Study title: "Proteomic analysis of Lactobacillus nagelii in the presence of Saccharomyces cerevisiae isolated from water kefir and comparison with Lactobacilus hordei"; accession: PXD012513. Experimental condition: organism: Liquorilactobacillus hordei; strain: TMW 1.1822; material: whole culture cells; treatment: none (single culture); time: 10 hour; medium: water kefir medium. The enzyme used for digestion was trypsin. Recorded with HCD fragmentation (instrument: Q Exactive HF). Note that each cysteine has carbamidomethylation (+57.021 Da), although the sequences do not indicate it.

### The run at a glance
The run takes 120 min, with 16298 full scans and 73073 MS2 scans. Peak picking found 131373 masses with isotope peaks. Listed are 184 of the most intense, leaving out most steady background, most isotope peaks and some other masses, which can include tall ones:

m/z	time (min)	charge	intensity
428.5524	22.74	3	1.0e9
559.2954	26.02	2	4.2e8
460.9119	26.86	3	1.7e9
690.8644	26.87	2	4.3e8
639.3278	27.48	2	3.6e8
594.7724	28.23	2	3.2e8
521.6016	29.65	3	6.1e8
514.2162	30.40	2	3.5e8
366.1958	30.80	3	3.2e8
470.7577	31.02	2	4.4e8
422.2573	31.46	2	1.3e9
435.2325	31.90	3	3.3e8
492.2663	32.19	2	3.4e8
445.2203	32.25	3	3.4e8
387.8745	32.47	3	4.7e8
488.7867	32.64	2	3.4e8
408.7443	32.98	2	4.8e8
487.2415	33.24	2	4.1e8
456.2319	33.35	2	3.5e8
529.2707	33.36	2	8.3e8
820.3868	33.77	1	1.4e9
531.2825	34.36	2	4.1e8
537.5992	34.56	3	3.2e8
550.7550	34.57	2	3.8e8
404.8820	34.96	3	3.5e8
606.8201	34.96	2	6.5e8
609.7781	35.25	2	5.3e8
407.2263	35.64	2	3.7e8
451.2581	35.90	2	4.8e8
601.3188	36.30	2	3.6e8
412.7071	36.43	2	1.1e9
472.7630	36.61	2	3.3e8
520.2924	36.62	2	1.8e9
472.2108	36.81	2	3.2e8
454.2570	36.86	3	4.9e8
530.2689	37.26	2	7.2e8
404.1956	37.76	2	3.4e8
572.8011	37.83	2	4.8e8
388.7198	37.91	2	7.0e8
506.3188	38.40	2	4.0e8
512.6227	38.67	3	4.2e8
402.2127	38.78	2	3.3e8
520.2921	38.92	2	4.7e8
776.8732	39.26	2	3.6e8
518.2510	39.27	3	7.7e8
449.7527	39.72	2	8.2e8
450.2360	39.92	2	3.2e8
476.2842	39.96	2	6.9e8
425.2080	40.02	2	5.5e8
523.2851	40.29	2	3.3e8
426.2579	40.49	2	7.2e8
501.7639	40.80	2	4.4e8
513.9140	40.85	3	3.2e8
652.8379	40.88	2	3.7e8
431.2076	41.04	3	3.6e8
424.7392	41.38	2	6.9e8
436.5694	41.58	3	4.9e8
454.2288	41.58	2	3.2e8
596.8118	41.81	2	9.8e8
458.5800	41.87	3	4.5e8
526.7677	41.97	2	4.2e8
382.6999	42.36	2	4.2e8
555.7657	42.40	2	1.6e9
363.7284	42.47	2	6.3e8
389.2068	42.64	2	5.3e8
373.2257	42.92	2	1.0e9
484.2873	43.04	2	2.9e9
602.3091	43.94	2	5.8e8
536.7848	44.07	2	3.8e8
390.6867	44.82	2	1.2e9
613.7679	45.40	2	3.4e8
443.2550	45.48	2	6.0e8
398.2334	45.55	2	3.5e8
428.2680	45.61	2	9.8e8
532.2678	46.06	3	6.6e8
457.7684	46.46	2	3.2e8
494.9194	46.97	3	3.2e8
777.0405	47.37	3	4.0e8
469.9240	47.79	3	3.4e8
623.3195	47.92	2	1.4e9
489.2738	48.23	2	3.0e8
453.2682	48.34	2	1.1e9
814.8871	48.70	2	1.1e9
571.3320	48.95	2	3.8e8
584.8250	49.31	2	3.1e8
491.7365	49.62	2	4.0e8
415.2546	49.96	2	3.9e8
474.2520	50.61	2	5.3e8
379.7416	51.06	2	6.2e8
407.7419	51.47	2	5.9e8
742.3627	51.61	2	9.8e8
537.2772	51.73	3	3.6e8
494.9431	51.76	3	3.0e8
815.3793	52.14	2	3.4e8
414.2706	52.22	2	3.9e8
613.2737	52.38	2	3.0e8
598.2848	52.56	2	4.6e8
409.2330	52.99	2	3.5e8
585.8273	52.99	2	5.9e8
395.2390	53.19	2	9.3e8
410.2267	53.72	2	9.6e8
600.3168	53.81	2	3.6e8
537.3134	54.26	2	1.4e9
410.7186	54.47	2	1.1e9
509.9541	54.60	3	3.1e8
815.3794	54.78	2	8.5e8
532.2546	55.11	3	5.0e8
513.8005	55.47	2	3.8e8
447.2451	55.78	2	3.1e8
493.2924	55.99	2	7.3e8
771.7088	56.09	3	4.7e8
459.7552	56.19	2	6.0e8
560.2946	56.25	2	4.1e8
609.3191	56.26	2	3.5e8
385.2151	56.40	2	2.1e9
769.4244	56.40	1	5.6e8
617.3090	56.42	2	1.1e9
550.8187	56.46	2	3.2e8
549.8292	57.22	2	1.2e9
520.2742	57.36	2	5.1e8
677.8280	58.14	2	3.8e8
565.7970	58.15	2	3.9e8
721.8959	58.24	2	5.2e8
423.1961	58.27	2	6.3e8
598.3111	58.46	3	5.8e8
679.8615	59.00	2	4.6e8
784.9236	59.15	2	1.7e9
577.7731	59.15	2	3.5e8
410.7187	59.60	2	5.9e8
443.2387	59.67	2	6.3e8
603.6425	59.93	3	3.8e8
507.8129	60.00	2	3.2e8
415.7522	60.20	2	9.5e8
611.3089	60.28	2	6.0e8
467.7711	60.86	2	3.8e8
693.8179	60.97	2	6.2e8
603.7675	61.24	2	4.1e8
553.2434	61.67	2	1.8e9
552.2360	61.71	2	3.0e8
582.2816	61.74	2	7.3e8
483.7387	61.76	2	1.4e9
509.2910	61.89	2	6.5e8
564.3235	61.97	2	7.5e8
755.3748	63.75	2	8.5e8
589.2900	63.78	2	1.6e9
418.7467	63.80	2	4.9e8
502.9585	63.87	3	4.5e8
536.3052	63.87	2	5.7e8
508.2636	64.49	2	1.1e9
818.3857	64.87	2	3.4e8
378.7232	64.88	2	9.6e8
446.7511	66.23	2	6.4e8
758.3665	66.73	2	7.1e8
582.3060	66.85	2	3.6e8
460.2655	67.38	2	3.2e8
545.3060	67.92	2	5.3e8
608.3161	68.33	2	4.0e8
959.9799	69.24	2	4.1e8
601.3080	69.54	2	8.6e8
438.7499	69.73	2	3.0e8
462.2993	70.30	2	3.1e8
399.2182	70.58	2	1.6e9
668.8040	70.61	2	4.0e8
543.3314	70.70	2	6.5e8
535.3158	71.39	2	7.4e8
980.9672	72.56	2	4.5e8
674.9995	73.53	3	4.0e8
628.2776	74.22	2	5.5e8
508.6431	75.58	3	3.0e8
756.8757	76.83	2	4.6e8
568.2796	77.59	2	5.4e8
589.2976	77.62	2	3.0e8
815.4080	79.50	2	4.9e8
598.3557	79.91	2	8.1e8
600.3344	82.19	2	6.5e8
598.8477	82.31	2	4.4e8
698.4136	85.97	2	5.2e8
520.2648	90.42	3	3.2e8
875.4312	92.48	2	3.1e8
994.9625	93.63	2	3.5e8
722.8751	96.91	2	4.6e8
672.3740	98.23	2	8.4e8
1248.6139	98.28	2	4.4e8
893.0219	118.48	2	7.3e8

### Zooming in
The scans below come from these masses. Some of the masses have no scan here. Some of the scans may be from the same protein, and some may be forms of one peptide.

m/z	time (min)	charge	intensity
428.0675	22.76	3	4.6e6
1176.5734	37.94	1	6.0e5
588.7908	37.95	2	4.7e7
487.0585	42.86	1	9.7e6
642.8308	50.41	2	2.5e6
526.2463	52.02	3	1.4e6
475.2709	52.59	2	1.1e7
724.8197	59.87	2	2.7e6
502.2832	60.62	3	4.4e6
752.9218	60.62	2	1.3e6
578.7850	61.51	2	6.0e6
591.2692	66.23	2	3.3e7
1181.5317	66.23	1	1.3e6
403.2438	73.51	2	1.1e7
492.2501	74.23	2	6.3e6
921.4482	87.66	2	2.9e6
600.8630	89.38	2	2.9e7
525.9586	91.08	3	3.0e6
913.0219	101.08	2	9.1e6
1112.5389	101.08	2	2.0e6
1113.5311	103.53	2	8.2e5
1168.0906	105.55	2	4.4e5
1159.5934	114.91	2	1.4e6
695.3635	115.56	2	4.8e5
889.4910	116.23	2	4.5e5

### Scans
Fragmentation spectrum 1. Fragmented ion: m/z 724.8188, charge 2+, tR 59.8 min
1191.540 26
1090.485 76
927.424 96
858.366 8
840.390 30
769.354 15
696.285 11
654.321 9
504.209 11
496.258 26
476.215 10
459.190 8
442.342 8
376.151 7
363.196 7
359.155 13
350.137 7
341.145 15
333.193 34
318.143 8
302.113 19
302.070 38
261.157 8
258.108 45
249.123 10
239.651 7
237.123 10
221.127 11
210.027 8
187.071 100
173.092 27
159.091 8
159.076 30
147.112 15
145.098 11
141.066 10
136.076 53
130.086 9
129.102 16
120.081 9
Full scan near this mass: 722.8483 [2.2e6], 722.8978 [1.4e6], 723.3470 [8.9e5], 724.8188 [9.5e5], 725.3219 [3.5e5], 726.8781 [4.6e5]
Fragment matches: {"y1": 147.112, "y2": 333.193, "y3": 496.258, "y5": 654.321, "y6": 769.354, "y7": 840.390, "y8": 927.424, "y9": 1090.485, "y10": 1191.540, "b2": 187.071, "b3": 258.108, "b4": 359.155, "y1-18": 129.102, "y1-17": 130.086, "b4-18": 341.145, "b5-18": 504.209, "a2": 159.076, "int. AT-28": 145.098, "int. AT": 173.092, "immonium Y": 136.076, "immonium W": 159.091}
Call: GEATYSADSAYWK
Probability: 99%

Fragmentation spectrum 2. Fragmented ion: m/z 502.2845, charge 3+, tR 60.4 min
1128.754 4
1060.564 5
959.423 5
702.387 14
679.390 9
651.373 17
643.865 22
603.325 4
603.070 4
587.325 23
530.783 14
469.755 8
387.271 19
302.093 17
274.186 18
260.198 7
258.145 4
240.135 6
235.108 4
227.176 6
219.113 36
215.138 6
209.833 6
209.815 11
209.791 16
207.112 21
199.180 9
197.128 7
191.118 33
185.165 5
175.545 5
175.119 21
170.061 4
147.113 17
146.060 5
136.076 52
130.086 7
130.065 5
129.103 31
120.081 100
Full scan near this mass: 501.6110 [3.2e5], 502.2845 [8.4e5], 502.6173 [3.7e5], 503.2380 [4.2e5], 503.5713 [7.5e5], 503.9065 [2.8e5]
Fragment matches: {"y1": 147.113, "y6": 702.387, "y9": 1060.564, "y9^2": 530.783, "y10^2": 587.325, "y11^2": 643.865, "y12^2": 679.390, "b2": 219.113, "y1-18": 129.103, "y1-17": 130.086, "y2-17": 258.145, "a2": 191.118, "int. LT-18": 197.128, "int. IL-28": 199.180, "int. LT": 215.138, "int. IL": 227.176, "immonium F": 120.081}
Call: FAILTEKGEIQQK
Probability: 99%

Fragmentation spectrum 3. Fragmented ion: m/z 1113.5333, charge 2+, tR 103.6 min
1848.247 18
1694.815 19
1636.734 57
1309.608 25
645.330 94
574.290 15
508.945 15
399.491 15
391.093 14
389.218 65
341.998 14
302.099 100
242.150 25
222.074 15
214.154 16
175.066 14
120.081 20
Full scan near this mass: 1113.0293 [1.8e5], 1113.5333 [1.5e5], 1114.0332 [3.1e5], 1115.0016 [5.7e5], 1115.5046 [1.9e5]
Fragment matches: {"y6": 645.330, "y12": 1309.608, "y15": 1636.734, "b2": 242.150, "b3": 389.218, "a2": 214.154, "immonium F": 120.081}
Call: QLFISPDN[Deamidated]GFSMELPQTSGR isolated at M+1
Probability: 80%

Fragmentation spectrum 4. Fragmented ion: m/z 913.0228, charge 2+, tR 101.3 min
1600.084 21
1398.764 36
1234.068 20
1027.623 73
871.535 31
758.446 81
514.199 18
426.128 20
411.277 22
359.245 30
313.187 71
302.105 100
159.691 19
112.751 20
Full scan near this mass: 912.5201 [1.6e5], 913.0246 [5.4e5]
Fragment matches: {"y8": 758.446, "y9": 871.535, "y11": 1027.623, "y15": 1398.764, "b3": 313.187}
Call: LAQLGNEAGVIGAASLALR isolated at M+1
Probability: 90%

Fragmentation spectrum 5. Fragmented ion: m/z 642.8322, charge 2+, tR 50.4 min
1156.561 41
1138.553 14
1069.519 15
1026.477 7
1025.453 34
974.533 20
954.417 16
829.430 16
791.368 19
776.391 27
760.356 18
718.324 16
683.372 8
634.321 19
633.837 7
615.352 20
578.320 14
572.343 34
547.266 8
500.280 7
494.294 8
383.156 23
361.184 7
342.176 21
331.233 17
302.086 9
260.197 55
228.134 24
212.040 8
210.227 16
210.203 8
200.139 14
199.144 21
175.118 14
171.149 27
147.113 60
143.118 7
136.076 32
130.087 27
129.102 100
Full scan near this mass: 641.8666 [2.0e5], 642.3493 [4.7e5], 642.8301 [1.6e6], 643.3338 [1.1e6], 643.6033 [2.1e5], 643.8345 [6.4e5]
Fragment matches: {"y1": 147.113, "y2": 260.197, "y3": 331.233, "y4": 494.294, "y9": 1069.519, "y10": 1156.561, "b7": 791.368, "b8": 954.417, "b9": 1025.453, "b10": 1138.553, "y1-18": 129.102, "y1-17": 130.087, "prec-18^2": 633.837, "prec-17^2": 634.321, "immonium Y": 136.076}
Call: KSNENAFYAIK
Probability: 99%

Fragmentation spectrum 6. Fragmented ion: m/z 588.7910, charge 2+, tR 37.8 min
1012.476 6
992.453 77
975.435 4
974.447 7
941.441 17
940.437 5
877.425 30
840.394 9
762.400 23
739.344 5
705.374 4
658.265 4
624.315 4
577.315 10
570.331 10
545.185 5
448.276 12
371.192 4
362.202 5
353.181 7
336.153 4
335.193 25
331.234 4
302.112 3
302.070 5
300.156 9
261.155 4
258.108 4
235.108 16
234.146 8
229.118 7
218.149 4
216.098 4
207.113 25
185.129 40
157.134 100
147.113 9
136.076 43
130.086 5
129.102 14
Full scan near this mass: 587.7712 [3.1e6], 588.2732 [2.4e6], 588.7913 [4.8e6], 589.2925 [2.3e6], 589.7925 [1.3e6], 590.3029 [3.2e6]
Fragment matches: {"y1": 147.113, "y2": 234.146, "y3": 335.193, "y4": 448.276, "y5": 577.315, "y6": 705.374, "y7": 762.400, "y8": 877.425, "y9": 992.453, "b2": 185.129, "b3": 300.156, "y1-18": 129.102, "y1-17": 130.086, "y9-18": 974.447, "y9-17": 975.435, "a2": 157.134, "int. LD": 229.118, "int. QE": 258.108, "int. QEI-18": 353.181, "int. QEI": 371.192}
Call: ALDDGQEITSK
Probability: 99%

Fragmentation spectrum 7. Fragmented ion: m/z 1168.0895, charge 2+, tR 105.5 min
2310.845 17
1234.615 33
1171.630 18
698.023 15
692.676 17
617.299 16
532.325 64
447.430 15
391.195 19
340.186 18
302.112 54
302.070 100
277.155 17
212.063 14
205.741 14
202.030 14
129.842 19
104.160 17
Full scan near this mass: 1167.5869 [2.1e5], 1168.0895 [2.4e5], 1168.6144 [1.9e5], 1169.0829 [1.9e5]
Fragment matches: {"y4": 532.325, "y10": 1234.615, "b2": 277.155, "b3": 391.195, "b5": 617.299, "int. PEI": 340.186}
Call: YLNPEIIQEPM[Oxidation]SEELPFIR isolated at M+1
Probability: 90%

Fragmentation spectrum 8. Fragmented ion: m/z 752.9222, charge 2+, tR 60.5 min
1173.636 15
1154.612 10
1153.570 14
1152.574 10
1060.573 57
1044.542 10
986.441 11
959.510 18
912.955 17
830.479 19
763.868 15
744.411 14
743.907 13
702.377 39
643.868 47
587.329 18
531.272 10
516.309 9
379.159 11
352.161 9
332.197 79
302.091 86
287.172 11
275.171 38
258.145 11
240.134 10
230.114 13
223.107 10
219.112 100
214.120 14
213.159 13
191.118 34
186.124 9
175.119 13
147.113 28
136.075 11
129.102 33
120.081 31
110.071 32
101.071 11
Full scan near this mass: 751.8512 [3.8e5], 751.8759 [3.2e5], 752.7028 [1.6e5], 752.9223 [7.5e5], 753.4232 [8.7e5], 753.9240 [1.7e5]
The same neutral mass as scan 2, at another charge and at about the same time. Shared peaks include scan 2's b2, y1, y6, y9, y10^2 and y11^2.
Fragment matches: {"y1": 147.113, "y2": 275.171, "y4": 516.309, "y6": 702.377, "y7": 830.479, "y8": 959.510, "y9": 1060.573, "y10": 1173.636, "y10^2": 587.329, "y11^2": 643.868, "b2": 219.112, "b3": 332.197, "y1-18": 129.102, "y2-17": 258.145, "a2": 191.118, "prec-18^2": 743.907, "prec-17^2": 744.411, "int. KG": 186.124, "immonium Q": 101.071, "immonium F": 120.081}
Call: FAILTEKGEIQQK
Probability: 99%

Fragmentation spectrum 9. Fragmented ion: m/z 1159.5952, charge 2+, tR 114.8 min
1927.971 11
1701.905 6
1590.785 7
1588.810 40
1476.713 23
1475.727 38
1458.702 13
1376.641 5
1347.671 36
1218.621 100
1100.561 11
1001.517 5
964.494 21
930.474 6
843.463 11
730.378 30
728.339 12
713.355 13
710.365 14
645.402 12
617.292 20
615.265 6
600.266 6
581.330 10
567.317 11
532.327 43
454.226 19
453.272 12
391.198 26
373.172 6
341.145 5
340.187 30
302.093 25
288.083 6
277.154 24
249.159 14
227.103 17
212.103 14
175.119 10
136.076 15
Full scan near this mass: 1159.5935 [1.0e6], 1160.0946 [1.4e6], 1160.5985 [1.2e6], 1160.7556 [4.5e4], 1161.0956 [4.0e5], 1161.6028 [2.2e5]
Fragment matches: {"y1": 175.119, "y4": 532.327, "y5": 645.402, "y10": 1218.621, "y11": 1347.671, "y12": 1475.727, "y13": 1588.810, "y14": 1701.905, "y16": 1927.971, "y16^2": 964.494, "b2": 277.154, "b3": 391.198, "b5": 617.292, "b6": 730.378, "b7": 843.463, "b9": 1100.561, "y12-17": 1458.702, "b5-17": 600.266, "b6-17": 713.355, "a2": 249.159, "int. NP": 212.103, "int. PE": 227.103, "int. PEI": 340.187, "int. NPE": 341.145, "int. PEII": 453.272, "int. PEIIQ": 581.330, "immonium Y": 136.076}
Call: YLNPEIIQEPMSEELPFIR
Probability: 99%

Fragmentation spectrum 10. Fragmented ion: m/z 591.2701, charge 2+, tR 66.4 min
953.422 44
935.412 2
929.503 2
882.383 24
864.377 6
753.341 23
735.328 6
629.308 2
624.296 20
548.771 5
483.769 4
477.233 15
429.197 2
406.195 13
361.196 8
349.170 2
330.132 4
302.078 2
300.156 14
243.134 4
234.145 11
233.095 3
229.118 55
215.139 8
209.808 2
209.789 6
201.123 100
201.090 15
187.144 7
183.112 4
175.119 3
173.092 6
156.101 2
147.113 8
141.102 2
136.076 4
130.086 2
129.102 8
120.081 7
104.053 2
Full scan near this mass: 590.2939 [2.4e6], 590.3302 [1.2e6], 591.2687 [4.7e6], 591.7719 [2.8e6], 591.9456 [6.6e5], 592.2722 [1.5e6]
Fragment matches: {"y1": 147.113, "y2": 234.145, "y3": 349.170, "y4": 406.195, "y5": 477.233, "y6": 624.296, "y7": 753.341, "y8": 882.383, "y9": 953.422, "b2": 229.118, "b3": 300.156, "b4": 429.197, "y1-18": 129.102, "y1-17": 130.086, "y7-18": 735.328, "y8-18": 864.377, "y9-18": 935.412, "a2": 201.123, "int. AEE": 330.132, "immonium F": 120.081}
Call: DLAEEFAGDSK
Probability: 99%

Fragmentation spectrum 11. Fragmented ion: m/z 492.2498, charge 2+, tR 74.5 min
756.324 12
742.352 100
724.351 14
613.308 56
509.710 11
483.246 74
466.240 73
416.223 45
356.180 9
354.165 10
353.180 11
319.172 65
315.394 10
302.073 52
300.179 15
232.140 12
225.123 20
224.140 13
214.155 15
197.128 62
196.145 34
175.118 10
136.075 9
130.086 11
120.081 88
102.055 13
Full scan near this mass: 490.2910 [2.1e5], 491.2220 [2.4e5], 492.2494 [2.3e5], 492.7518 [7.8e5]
Fragment matches: no ion series assigned
Call: none found

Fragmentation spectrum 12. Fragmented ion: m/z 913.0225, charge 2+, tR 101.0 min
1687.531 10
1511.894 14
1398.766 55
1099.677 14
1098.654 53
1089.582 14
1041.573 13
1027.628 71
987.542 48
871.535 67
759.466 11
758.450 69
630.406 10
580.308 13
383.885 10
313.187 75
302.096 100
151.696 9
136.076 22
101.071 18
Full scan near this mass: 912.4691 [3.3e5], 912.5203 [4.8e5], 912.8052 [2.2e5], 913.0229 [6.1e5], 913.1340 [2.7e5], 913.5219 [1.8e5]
Fragment matches: {"y8": 758.450, "y9": 871.535, "y11": 1027.628, "y12": 1098.654, "y15": 1398.766, "b3": 313.187, "b6-17": 580.308, "immonium Q": 101.071}
Call: LAQLGNEAGVIGAASLALR isolated at M+1
Probability: 90%

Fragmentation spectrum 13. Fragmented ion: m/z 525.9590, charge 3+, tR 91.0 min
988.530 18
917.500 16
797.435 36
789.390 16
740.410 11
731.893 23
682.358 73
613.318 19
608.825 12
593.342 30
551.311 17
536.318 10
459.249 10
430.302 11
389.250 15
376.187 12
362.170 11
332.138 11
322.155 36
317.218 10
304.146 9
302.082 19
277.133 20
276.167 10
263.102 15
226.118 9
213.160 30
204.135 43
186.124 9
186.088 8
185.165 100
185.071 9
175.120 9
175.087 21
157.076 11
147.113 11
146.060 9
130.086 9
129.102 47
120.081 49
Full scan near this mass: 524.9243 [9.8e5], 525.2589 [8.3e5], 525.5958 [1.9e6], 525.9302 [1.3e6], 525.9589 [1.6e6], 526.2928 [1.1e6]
Fragment matches: {"y1": 147.113, "y2": 204.135, "y3": 317.218, "y4": 430.302, "y8": 917.500, "y8^2": 459.249, "y9": 988.530, "y10^2": 551.311, "y11^2": 608.825, "y12^2": 682.358, "y13^2": 731.893, "b2": 213.160, "y1-18": 129.102, "y1-17": 130.086, "y2-18": 186.124, "a2": 185.165, "int. FD": 263.102, "int. VFD": 362.170, "int. FDL": 376.187, "immonium F": 120.081}
Call: IVFDLAKEDDLLGK
Probability: 99%

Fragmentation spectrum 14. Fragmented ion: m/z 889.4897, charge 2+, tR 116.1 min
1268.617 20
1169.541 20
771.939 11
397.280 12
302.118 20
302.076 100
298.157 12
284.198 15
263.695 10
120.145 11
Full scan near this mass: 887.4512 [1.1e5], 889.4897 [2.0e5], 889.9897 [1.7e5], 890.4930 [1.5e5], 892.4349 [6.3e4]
Fragment matches: {"y10": 1169.541, "y11": 1268.617, "b3": 284.198, "b4": 397.280}
Call: LLGILVDSNYLEFGPK
Probability: 90%

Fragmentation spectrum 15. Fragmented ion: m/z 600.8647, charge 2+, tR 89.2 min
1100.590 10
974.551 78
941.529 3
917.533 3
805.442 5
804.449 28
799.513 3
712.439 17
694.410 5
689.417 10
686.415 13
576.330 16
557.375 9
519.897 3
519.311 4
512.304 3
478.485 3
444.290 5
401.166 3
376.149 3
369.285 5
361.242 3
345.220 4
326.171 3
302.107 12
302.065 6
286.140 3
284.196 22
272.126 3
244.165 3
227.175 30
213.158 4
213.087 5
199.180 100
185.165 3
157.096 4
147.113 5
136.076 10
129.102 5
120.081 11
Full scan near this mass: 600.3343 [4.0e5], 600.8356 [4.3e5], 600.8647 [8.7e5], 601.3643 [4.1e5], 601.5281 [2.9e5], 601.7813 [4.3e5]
Fragment matches: {"y1": 147.113, "y3": 361.242, "y5": 519.311, "y6": 576.330, "y7": 689.417, "y8": 804.449, "y9": 917.533, "y10": 974.551, "b2": 227.175, "b3": 284.196, "b5": 512.304, "b10": 941.529, "y1-18": 129.102, "a2": 199.180, "int. GID": 286.140}
Call: LIGIDLGGTTIK
Probability: 99%
Likely interfering peptide: VGDEIEIVGLR, 2+, precursor 600.34. Ions: b2 157.096, b3 272.126, b4 401.166, y4 444.290, y5 557.375, y6 686.415, y10 1100.590

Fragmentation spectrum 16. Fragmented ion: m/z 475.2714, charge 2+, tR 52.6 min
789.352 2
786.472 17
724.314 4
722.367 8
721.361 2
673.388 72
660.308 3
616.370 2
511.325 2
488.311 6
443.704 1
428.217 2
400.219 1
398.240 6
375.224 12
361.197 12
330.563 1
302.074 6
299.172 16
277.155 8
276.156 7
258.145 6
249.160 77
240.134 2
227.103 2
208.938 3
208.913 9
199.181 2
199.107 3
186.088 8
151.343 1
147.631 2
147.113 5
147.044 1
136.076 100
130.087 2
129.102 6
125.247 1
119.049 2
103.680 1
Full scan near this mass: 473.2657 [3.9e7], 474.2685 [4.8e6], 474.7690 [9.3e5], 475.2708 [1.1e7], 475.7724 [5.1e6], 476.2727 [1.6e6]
Fragment matches: {"y1": 147.113, "y2": 276.156, "y3": 375.224, "y4": 488.311, "y5": 616.370, "y6": 673.388, "y7": 786.472, "b2": 277.155, "y1-18": 129.102, "y1-17": 130.087, "y2-18": 258.145, "a2": 249.160, "int. GQ": 186.088, "int. LGQ": 299.172, "int. GQIV": 398.240, "immonium Y": 136.076}
Call: YLGQIVEK
Probability: 99%

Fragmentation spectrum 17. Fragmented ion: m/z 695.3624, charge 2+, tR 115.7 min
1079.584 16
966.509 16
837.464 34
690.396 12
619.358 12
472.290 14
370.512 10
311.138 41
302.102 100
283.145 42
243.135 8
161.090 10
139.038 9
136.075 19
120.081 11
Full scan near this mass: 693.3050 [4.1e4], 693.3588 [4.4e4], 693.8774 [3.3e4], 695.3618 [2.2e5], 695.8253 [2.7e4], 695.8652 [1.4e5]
Fragment matches: {"y4": 472.290, "y5": 619.358, "y6": 690.396, "y7": 837.464, "y8": 966.509, "y9": 1079.584, "b2": 311.138, "a2": 283.145, "int. LE": 243.135, "immonium F": 120.081, "immonium Y": 136.075}
Call: YFLEFAFPTVR
Probability: 99%

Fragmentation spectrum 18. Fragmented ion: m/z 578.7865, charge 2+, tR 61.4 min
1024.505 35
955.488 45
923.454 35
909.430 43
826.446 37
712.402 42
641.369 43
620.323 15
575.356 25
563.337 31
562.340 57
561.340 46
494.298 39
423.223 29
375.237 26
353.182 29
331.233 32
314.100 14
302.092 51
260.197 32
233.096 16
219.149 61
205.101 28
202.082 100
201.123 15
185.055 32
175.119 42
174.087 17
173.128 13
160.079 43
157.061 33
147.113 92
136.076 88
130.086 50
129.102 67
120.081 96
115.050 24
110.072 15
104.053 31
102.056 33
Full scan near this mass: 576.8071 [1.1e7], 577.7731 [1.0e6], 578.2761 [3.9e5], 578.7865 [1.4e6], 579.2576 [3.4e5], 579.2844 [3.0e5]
Against scan 5, the neutral mass is about 128.09 Da lighter. Shared peaks include scan 5's y1, y2, y3 and y4.
Fragment matches: {"y1": 147.113, "y2": 260.197, "y3": 331.233, "y4": 494.298, "y5": 641.369, "y6": 712.402, "y7": 826.446, "y8": 955.488, "b2": 202.082, "y1-18": 129.102, "y1-17": 130.086, "b2-17": 185.055, "b3-17": 314.100, "a2": 174.087, "immonium E": 102.056, "immonium F": 120.081, "immonium Y": 136.076}
Call: SNENAFYAIK
Probability: 99%

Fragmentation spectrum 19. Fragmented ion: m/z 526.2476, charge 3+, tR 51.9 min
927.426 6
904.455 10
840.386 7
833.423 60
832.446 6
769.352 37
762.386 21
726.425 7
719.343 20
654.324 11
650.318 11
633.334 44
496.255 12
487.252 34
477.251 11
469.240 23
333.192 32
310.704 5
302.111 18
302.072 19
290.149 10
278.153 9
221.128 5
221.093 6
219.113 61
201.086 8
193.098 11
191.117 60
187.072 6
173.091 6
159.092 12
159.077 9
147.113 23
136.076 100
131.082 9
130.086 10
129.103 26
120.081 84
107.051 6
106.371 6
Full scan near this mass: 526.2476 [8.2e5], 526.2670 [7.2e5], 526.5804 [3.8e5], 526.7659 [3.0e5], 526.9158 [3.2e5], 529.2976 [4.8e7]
Compared with scan 1, this peptide measures about 128.10 Da heavier. Recurring here: scan 1's y1, y2, y3, y5, y6, y7 and y8. Moved by the same mass: that scan's b4 to 487.252 (b5 here).
Fragment matches: {"y1": 147.113, "y2": 333.192, "y3": 496.255, "y5": 654.324, "y6": 769.352, "y7": 840.386, "y8": 927.426, "b5": 487.252, "b6": 650.318, "y1-18": 129.103, "y1-17": 130.086, "b5-18": 469.240, "b7-18": 719.343, "immonium Y": 136.076, "immonium W": 159.092}
Call: KGEATYSADSAYWK
Probability: 99%
Likely interfering peptide: FAAEGVAQMK, 2+, precursor 526.27. Ions: b2 219.113, y2 278.153, b3 290.149, y4 477.251, y6 633.334, y7 762.386, y8 833.423, y9 904.455

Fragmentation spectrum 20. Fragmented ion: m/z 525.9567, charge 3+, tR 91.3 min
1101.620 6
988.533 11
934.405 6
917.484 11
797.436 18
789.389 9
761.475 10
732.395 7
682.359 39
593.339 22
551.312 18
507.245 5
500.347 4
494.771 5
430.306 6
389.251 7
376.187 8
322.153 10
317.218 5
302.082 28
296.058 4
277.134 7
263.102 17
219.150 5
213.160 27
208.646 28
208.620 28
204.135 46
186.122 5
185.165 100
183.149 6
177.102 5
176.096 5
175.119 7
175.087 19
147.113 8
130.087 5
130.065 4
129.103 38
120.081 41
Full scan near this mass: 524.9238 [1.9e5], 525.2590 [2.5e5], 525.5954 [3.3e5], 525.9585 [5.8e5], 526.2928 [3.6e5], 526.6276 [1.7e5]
Same precursor as scan 13 and at about the same time. Shared peaks include that scan's y1, y2, y3, y4, y8, y9, y10^2 and y12^2.
Fragment matches: {"y1": 147.113, "y2": 204.135, "y3": 317.218, "y4": 430.306, "y7": 789.389, "y8": 917.484, "y9": 988.533, "y9^2": 494.771, "y10": 1101.620, "y10^2": 551.312, "y12^2": 682.359, "b2": 213.160, "y1-18": 129.103, "y1-17": 130.087, "y2-18": 186.122, "a2": 185.165, "int. FD": 263.102, "int. FDL": 376.187, "immonium F": 120.081}
Call: IVFDLAKEDDLLGK
Probability: 99%

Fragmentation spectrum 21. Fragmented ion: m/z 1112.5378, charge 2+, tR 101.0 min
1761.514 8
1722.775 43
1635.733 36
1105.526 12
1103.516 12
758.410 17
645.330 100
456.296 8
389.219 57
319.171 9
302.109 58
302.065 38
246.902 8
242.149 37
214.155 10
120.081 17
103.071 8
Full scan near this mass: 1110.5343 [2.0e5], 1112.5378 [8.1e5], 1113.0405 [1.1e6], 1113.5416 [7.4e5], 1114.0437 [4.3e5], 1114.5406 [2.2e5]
Fragment matches: {"y3": 319.171, "y6": 645.330, "y7": 758.410, "y10": 1105.526, "y15": 1635.733, "y16": 1722.775, "b2": 242.149, "b3": 389.219, "a2": 214.155, "prec-18^2": 1103.516, "immonium F": 120.081}
Call: QLFISPDNGFSMELPQTSGR
Probability: 90%

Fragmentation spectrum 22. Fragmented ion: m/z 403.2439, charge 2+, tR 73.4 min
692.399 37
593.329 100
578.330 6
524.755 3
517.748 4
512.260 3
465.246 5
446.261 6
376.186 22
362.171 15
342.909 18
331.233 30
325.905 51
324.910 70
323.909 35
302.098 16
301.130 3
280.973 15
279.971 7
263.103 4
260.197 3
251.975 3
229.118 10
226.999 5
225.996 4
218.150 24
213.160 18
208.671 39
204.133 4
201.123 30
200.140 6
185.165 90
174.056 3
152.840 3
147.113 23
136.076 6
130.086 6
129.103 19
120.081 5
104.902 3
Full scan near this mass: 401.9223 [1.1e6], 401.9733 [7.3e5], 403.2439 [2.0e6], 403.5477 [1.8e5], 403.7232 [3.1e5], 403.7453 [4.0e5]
Against scan 13, the neutral mass is about 770.38 Da lighter. Recurring here: that scan's b2 and y1. Moved by the same mass: scan 13's y9 to 218.150 (y2 here).
Fragment matches: {"y1": 147.113, "y2": 218.150, "y3": 331.233, "y4": 446.261, "y5": 593.329, "y6": 692.399, "b2": 213.160, "y1-18": 129.103, "y1-17": 130.086, "y2-18": 200.140, "y2-17": 201.123, "a2": 185.165, "int. DL": 229.118, "int. FD": 263.103, "int. VFD": 362.171, "int. FDL": 376.186, "immonium F": 120.081}
Call: IVFDLAK
Probability: 99%

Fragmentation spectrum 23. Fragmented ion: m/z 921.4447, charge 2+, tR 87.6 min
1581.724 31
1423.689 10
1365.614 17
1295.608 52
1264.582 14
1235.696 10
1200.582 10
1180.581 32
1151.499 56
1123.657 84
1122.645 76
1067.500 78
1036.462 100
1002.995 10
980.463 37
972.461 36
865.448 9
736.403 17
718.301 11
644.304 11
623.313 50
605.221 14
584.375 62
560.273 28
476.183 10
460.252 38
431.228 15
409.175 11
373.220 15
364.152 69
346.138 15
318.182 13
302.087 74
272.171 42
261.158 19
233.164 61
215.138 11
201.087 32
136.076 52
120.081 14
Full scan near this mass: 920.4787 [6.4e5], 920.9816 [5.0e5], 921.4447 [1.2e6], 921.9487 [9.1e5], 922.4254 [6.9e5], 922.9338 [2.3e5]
Fragment matches: {"y2": 272.171, "y3": 373.220, "y4": 460.252, "y5": 623.313, "y6": 736.403, "y7": 865.448, "y8": 980.463, "y9": 1067.500, "y10": 1180.581, "y11": 1295.608, "y12": 1423.689, "y14": 1581.724, "b2": 261.158, "b3": 318.182, "b6-18": 644.304, "b12-17": 1365.614, "a2": 233.164, "immonium F": 120.081, "immonium Y": 136.076}
Call: IFGTQDLSDEIYSTPR
Probability: 99%
Likely interfering peptide: GDM[Oxidation]GVEIPVENVPLVQK, 2+, precursor 920.48. Ions: b5 476.183, y5 584.375, b6 605.221, y10 1122.645

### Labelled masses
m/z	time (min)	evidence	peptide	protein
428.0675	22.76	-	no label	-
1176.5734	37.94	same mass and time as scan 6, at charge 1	ALDDGQEITSK	Glucokinase (A0A3Q8CKI5)
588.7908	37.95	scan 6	ALDDGQEITSK	Glucokinase (A0A3Q8CKI5)
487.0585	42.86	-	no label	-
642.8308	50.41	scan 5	KSNENAFYAIK	Dipeptidase (A0A3S6QNJ3)
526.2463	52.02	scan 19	KGEATYSADSAYWK	Dipeptidase (A0A3S6QNJ3)
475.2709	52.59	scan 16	YLGQIVEK	Dipeptidase (A0A3S6QNJ3)
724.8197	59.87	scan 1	GEATYSADSAYWK	Dipeptidase (A0A3S6QNJ3)
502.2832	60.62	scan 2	FAILTEKGEIQQK	Glucokinase (A0A3Q8CKI5)
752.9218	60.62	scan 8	FAILTEKGEIQQK	Glucokinase (A0A3Q8CKI5)
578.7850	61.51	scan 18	SNENAFYAIK	Dipeptidase (A0A3S6QNJ3)
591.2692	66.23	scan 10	DLAEEFAGDSK	Glucokinase (A0A3Q8CKI5)
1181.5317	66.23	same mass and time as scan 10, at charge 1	DLAEEFAGDSK	Glucokinase (A0A3Q8CKI5)
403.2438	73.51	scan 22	IVFDLAK	Glucokinase (A0A3Q8CKI5)
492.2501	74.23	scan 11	no label	-
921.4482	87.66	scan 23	IFGTQDLSDEIYSTPR	Dipeptidase (A0A3S6QNJ3)
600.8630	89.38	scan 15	LIGIDLGGTTIK	Glucokinase (A0A3Q8CKI5)
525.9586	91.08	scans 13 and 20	IVFDLAKEDDLLGK	Glucokinase (A0A3Q8CKI5)
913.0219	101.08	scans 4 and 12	LAQLGNEAGVIGAASLALR isolated at M+1	Glucokinase (A0A3Q8CKI5)
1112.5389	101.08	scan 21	QLFISPDNGFSMELPQTSGR	Dipeptidase (A0A3S6QNJ3)
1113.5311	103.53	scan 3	QLFISPDN[Deamidated]GFSMELPQTSGR isolated at M+1 (uncertain)	Dipeptidase (A0A3S6QNJ3), if the peptide is right
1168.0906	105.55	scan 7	YLNPEIIQEPM[Oxidation]SEELPFIR isolated at M+1	Dipeptidase (A0A3S6QNJ3)
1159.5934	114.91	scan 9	YLNPEIIQEPMSEELPFIR	Dipeptidase (A0A3S6QNJ3)
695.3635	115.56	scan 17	YFLEFAFPTVR	Glucokinase (A0A3Q8CKI5)
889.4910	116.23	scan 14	LLGILVDSNYLEFGPK	Dipeptidase (A0A3S6QNJ3)

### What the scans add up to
- Scans 1, 5, 7, 9, 14, 16, 18, 19, 21 and 23: 9 peptides of Dipeptidase (BSQ49_04725, A0A3S6QNJ3, Liquorilactobacillus hordei). These scans cover residues 54-73, 144-151, 236-251, 258-276, 370-383, 386-401 and 442-452 of its 479 residues. Scan 3 may belong here too.
- Scans 2, 4, 6, 8, 10, 12, 13, 15, 17, 20 and 22: 8 peptides of Glucokinase (BSQ49_07715, A0A3Q8CKI5, Liquorilactobacillus hordei). These scans cover residues 5-29, 198-208, 212-236, 282-292 and 299-317 of its 319 residues.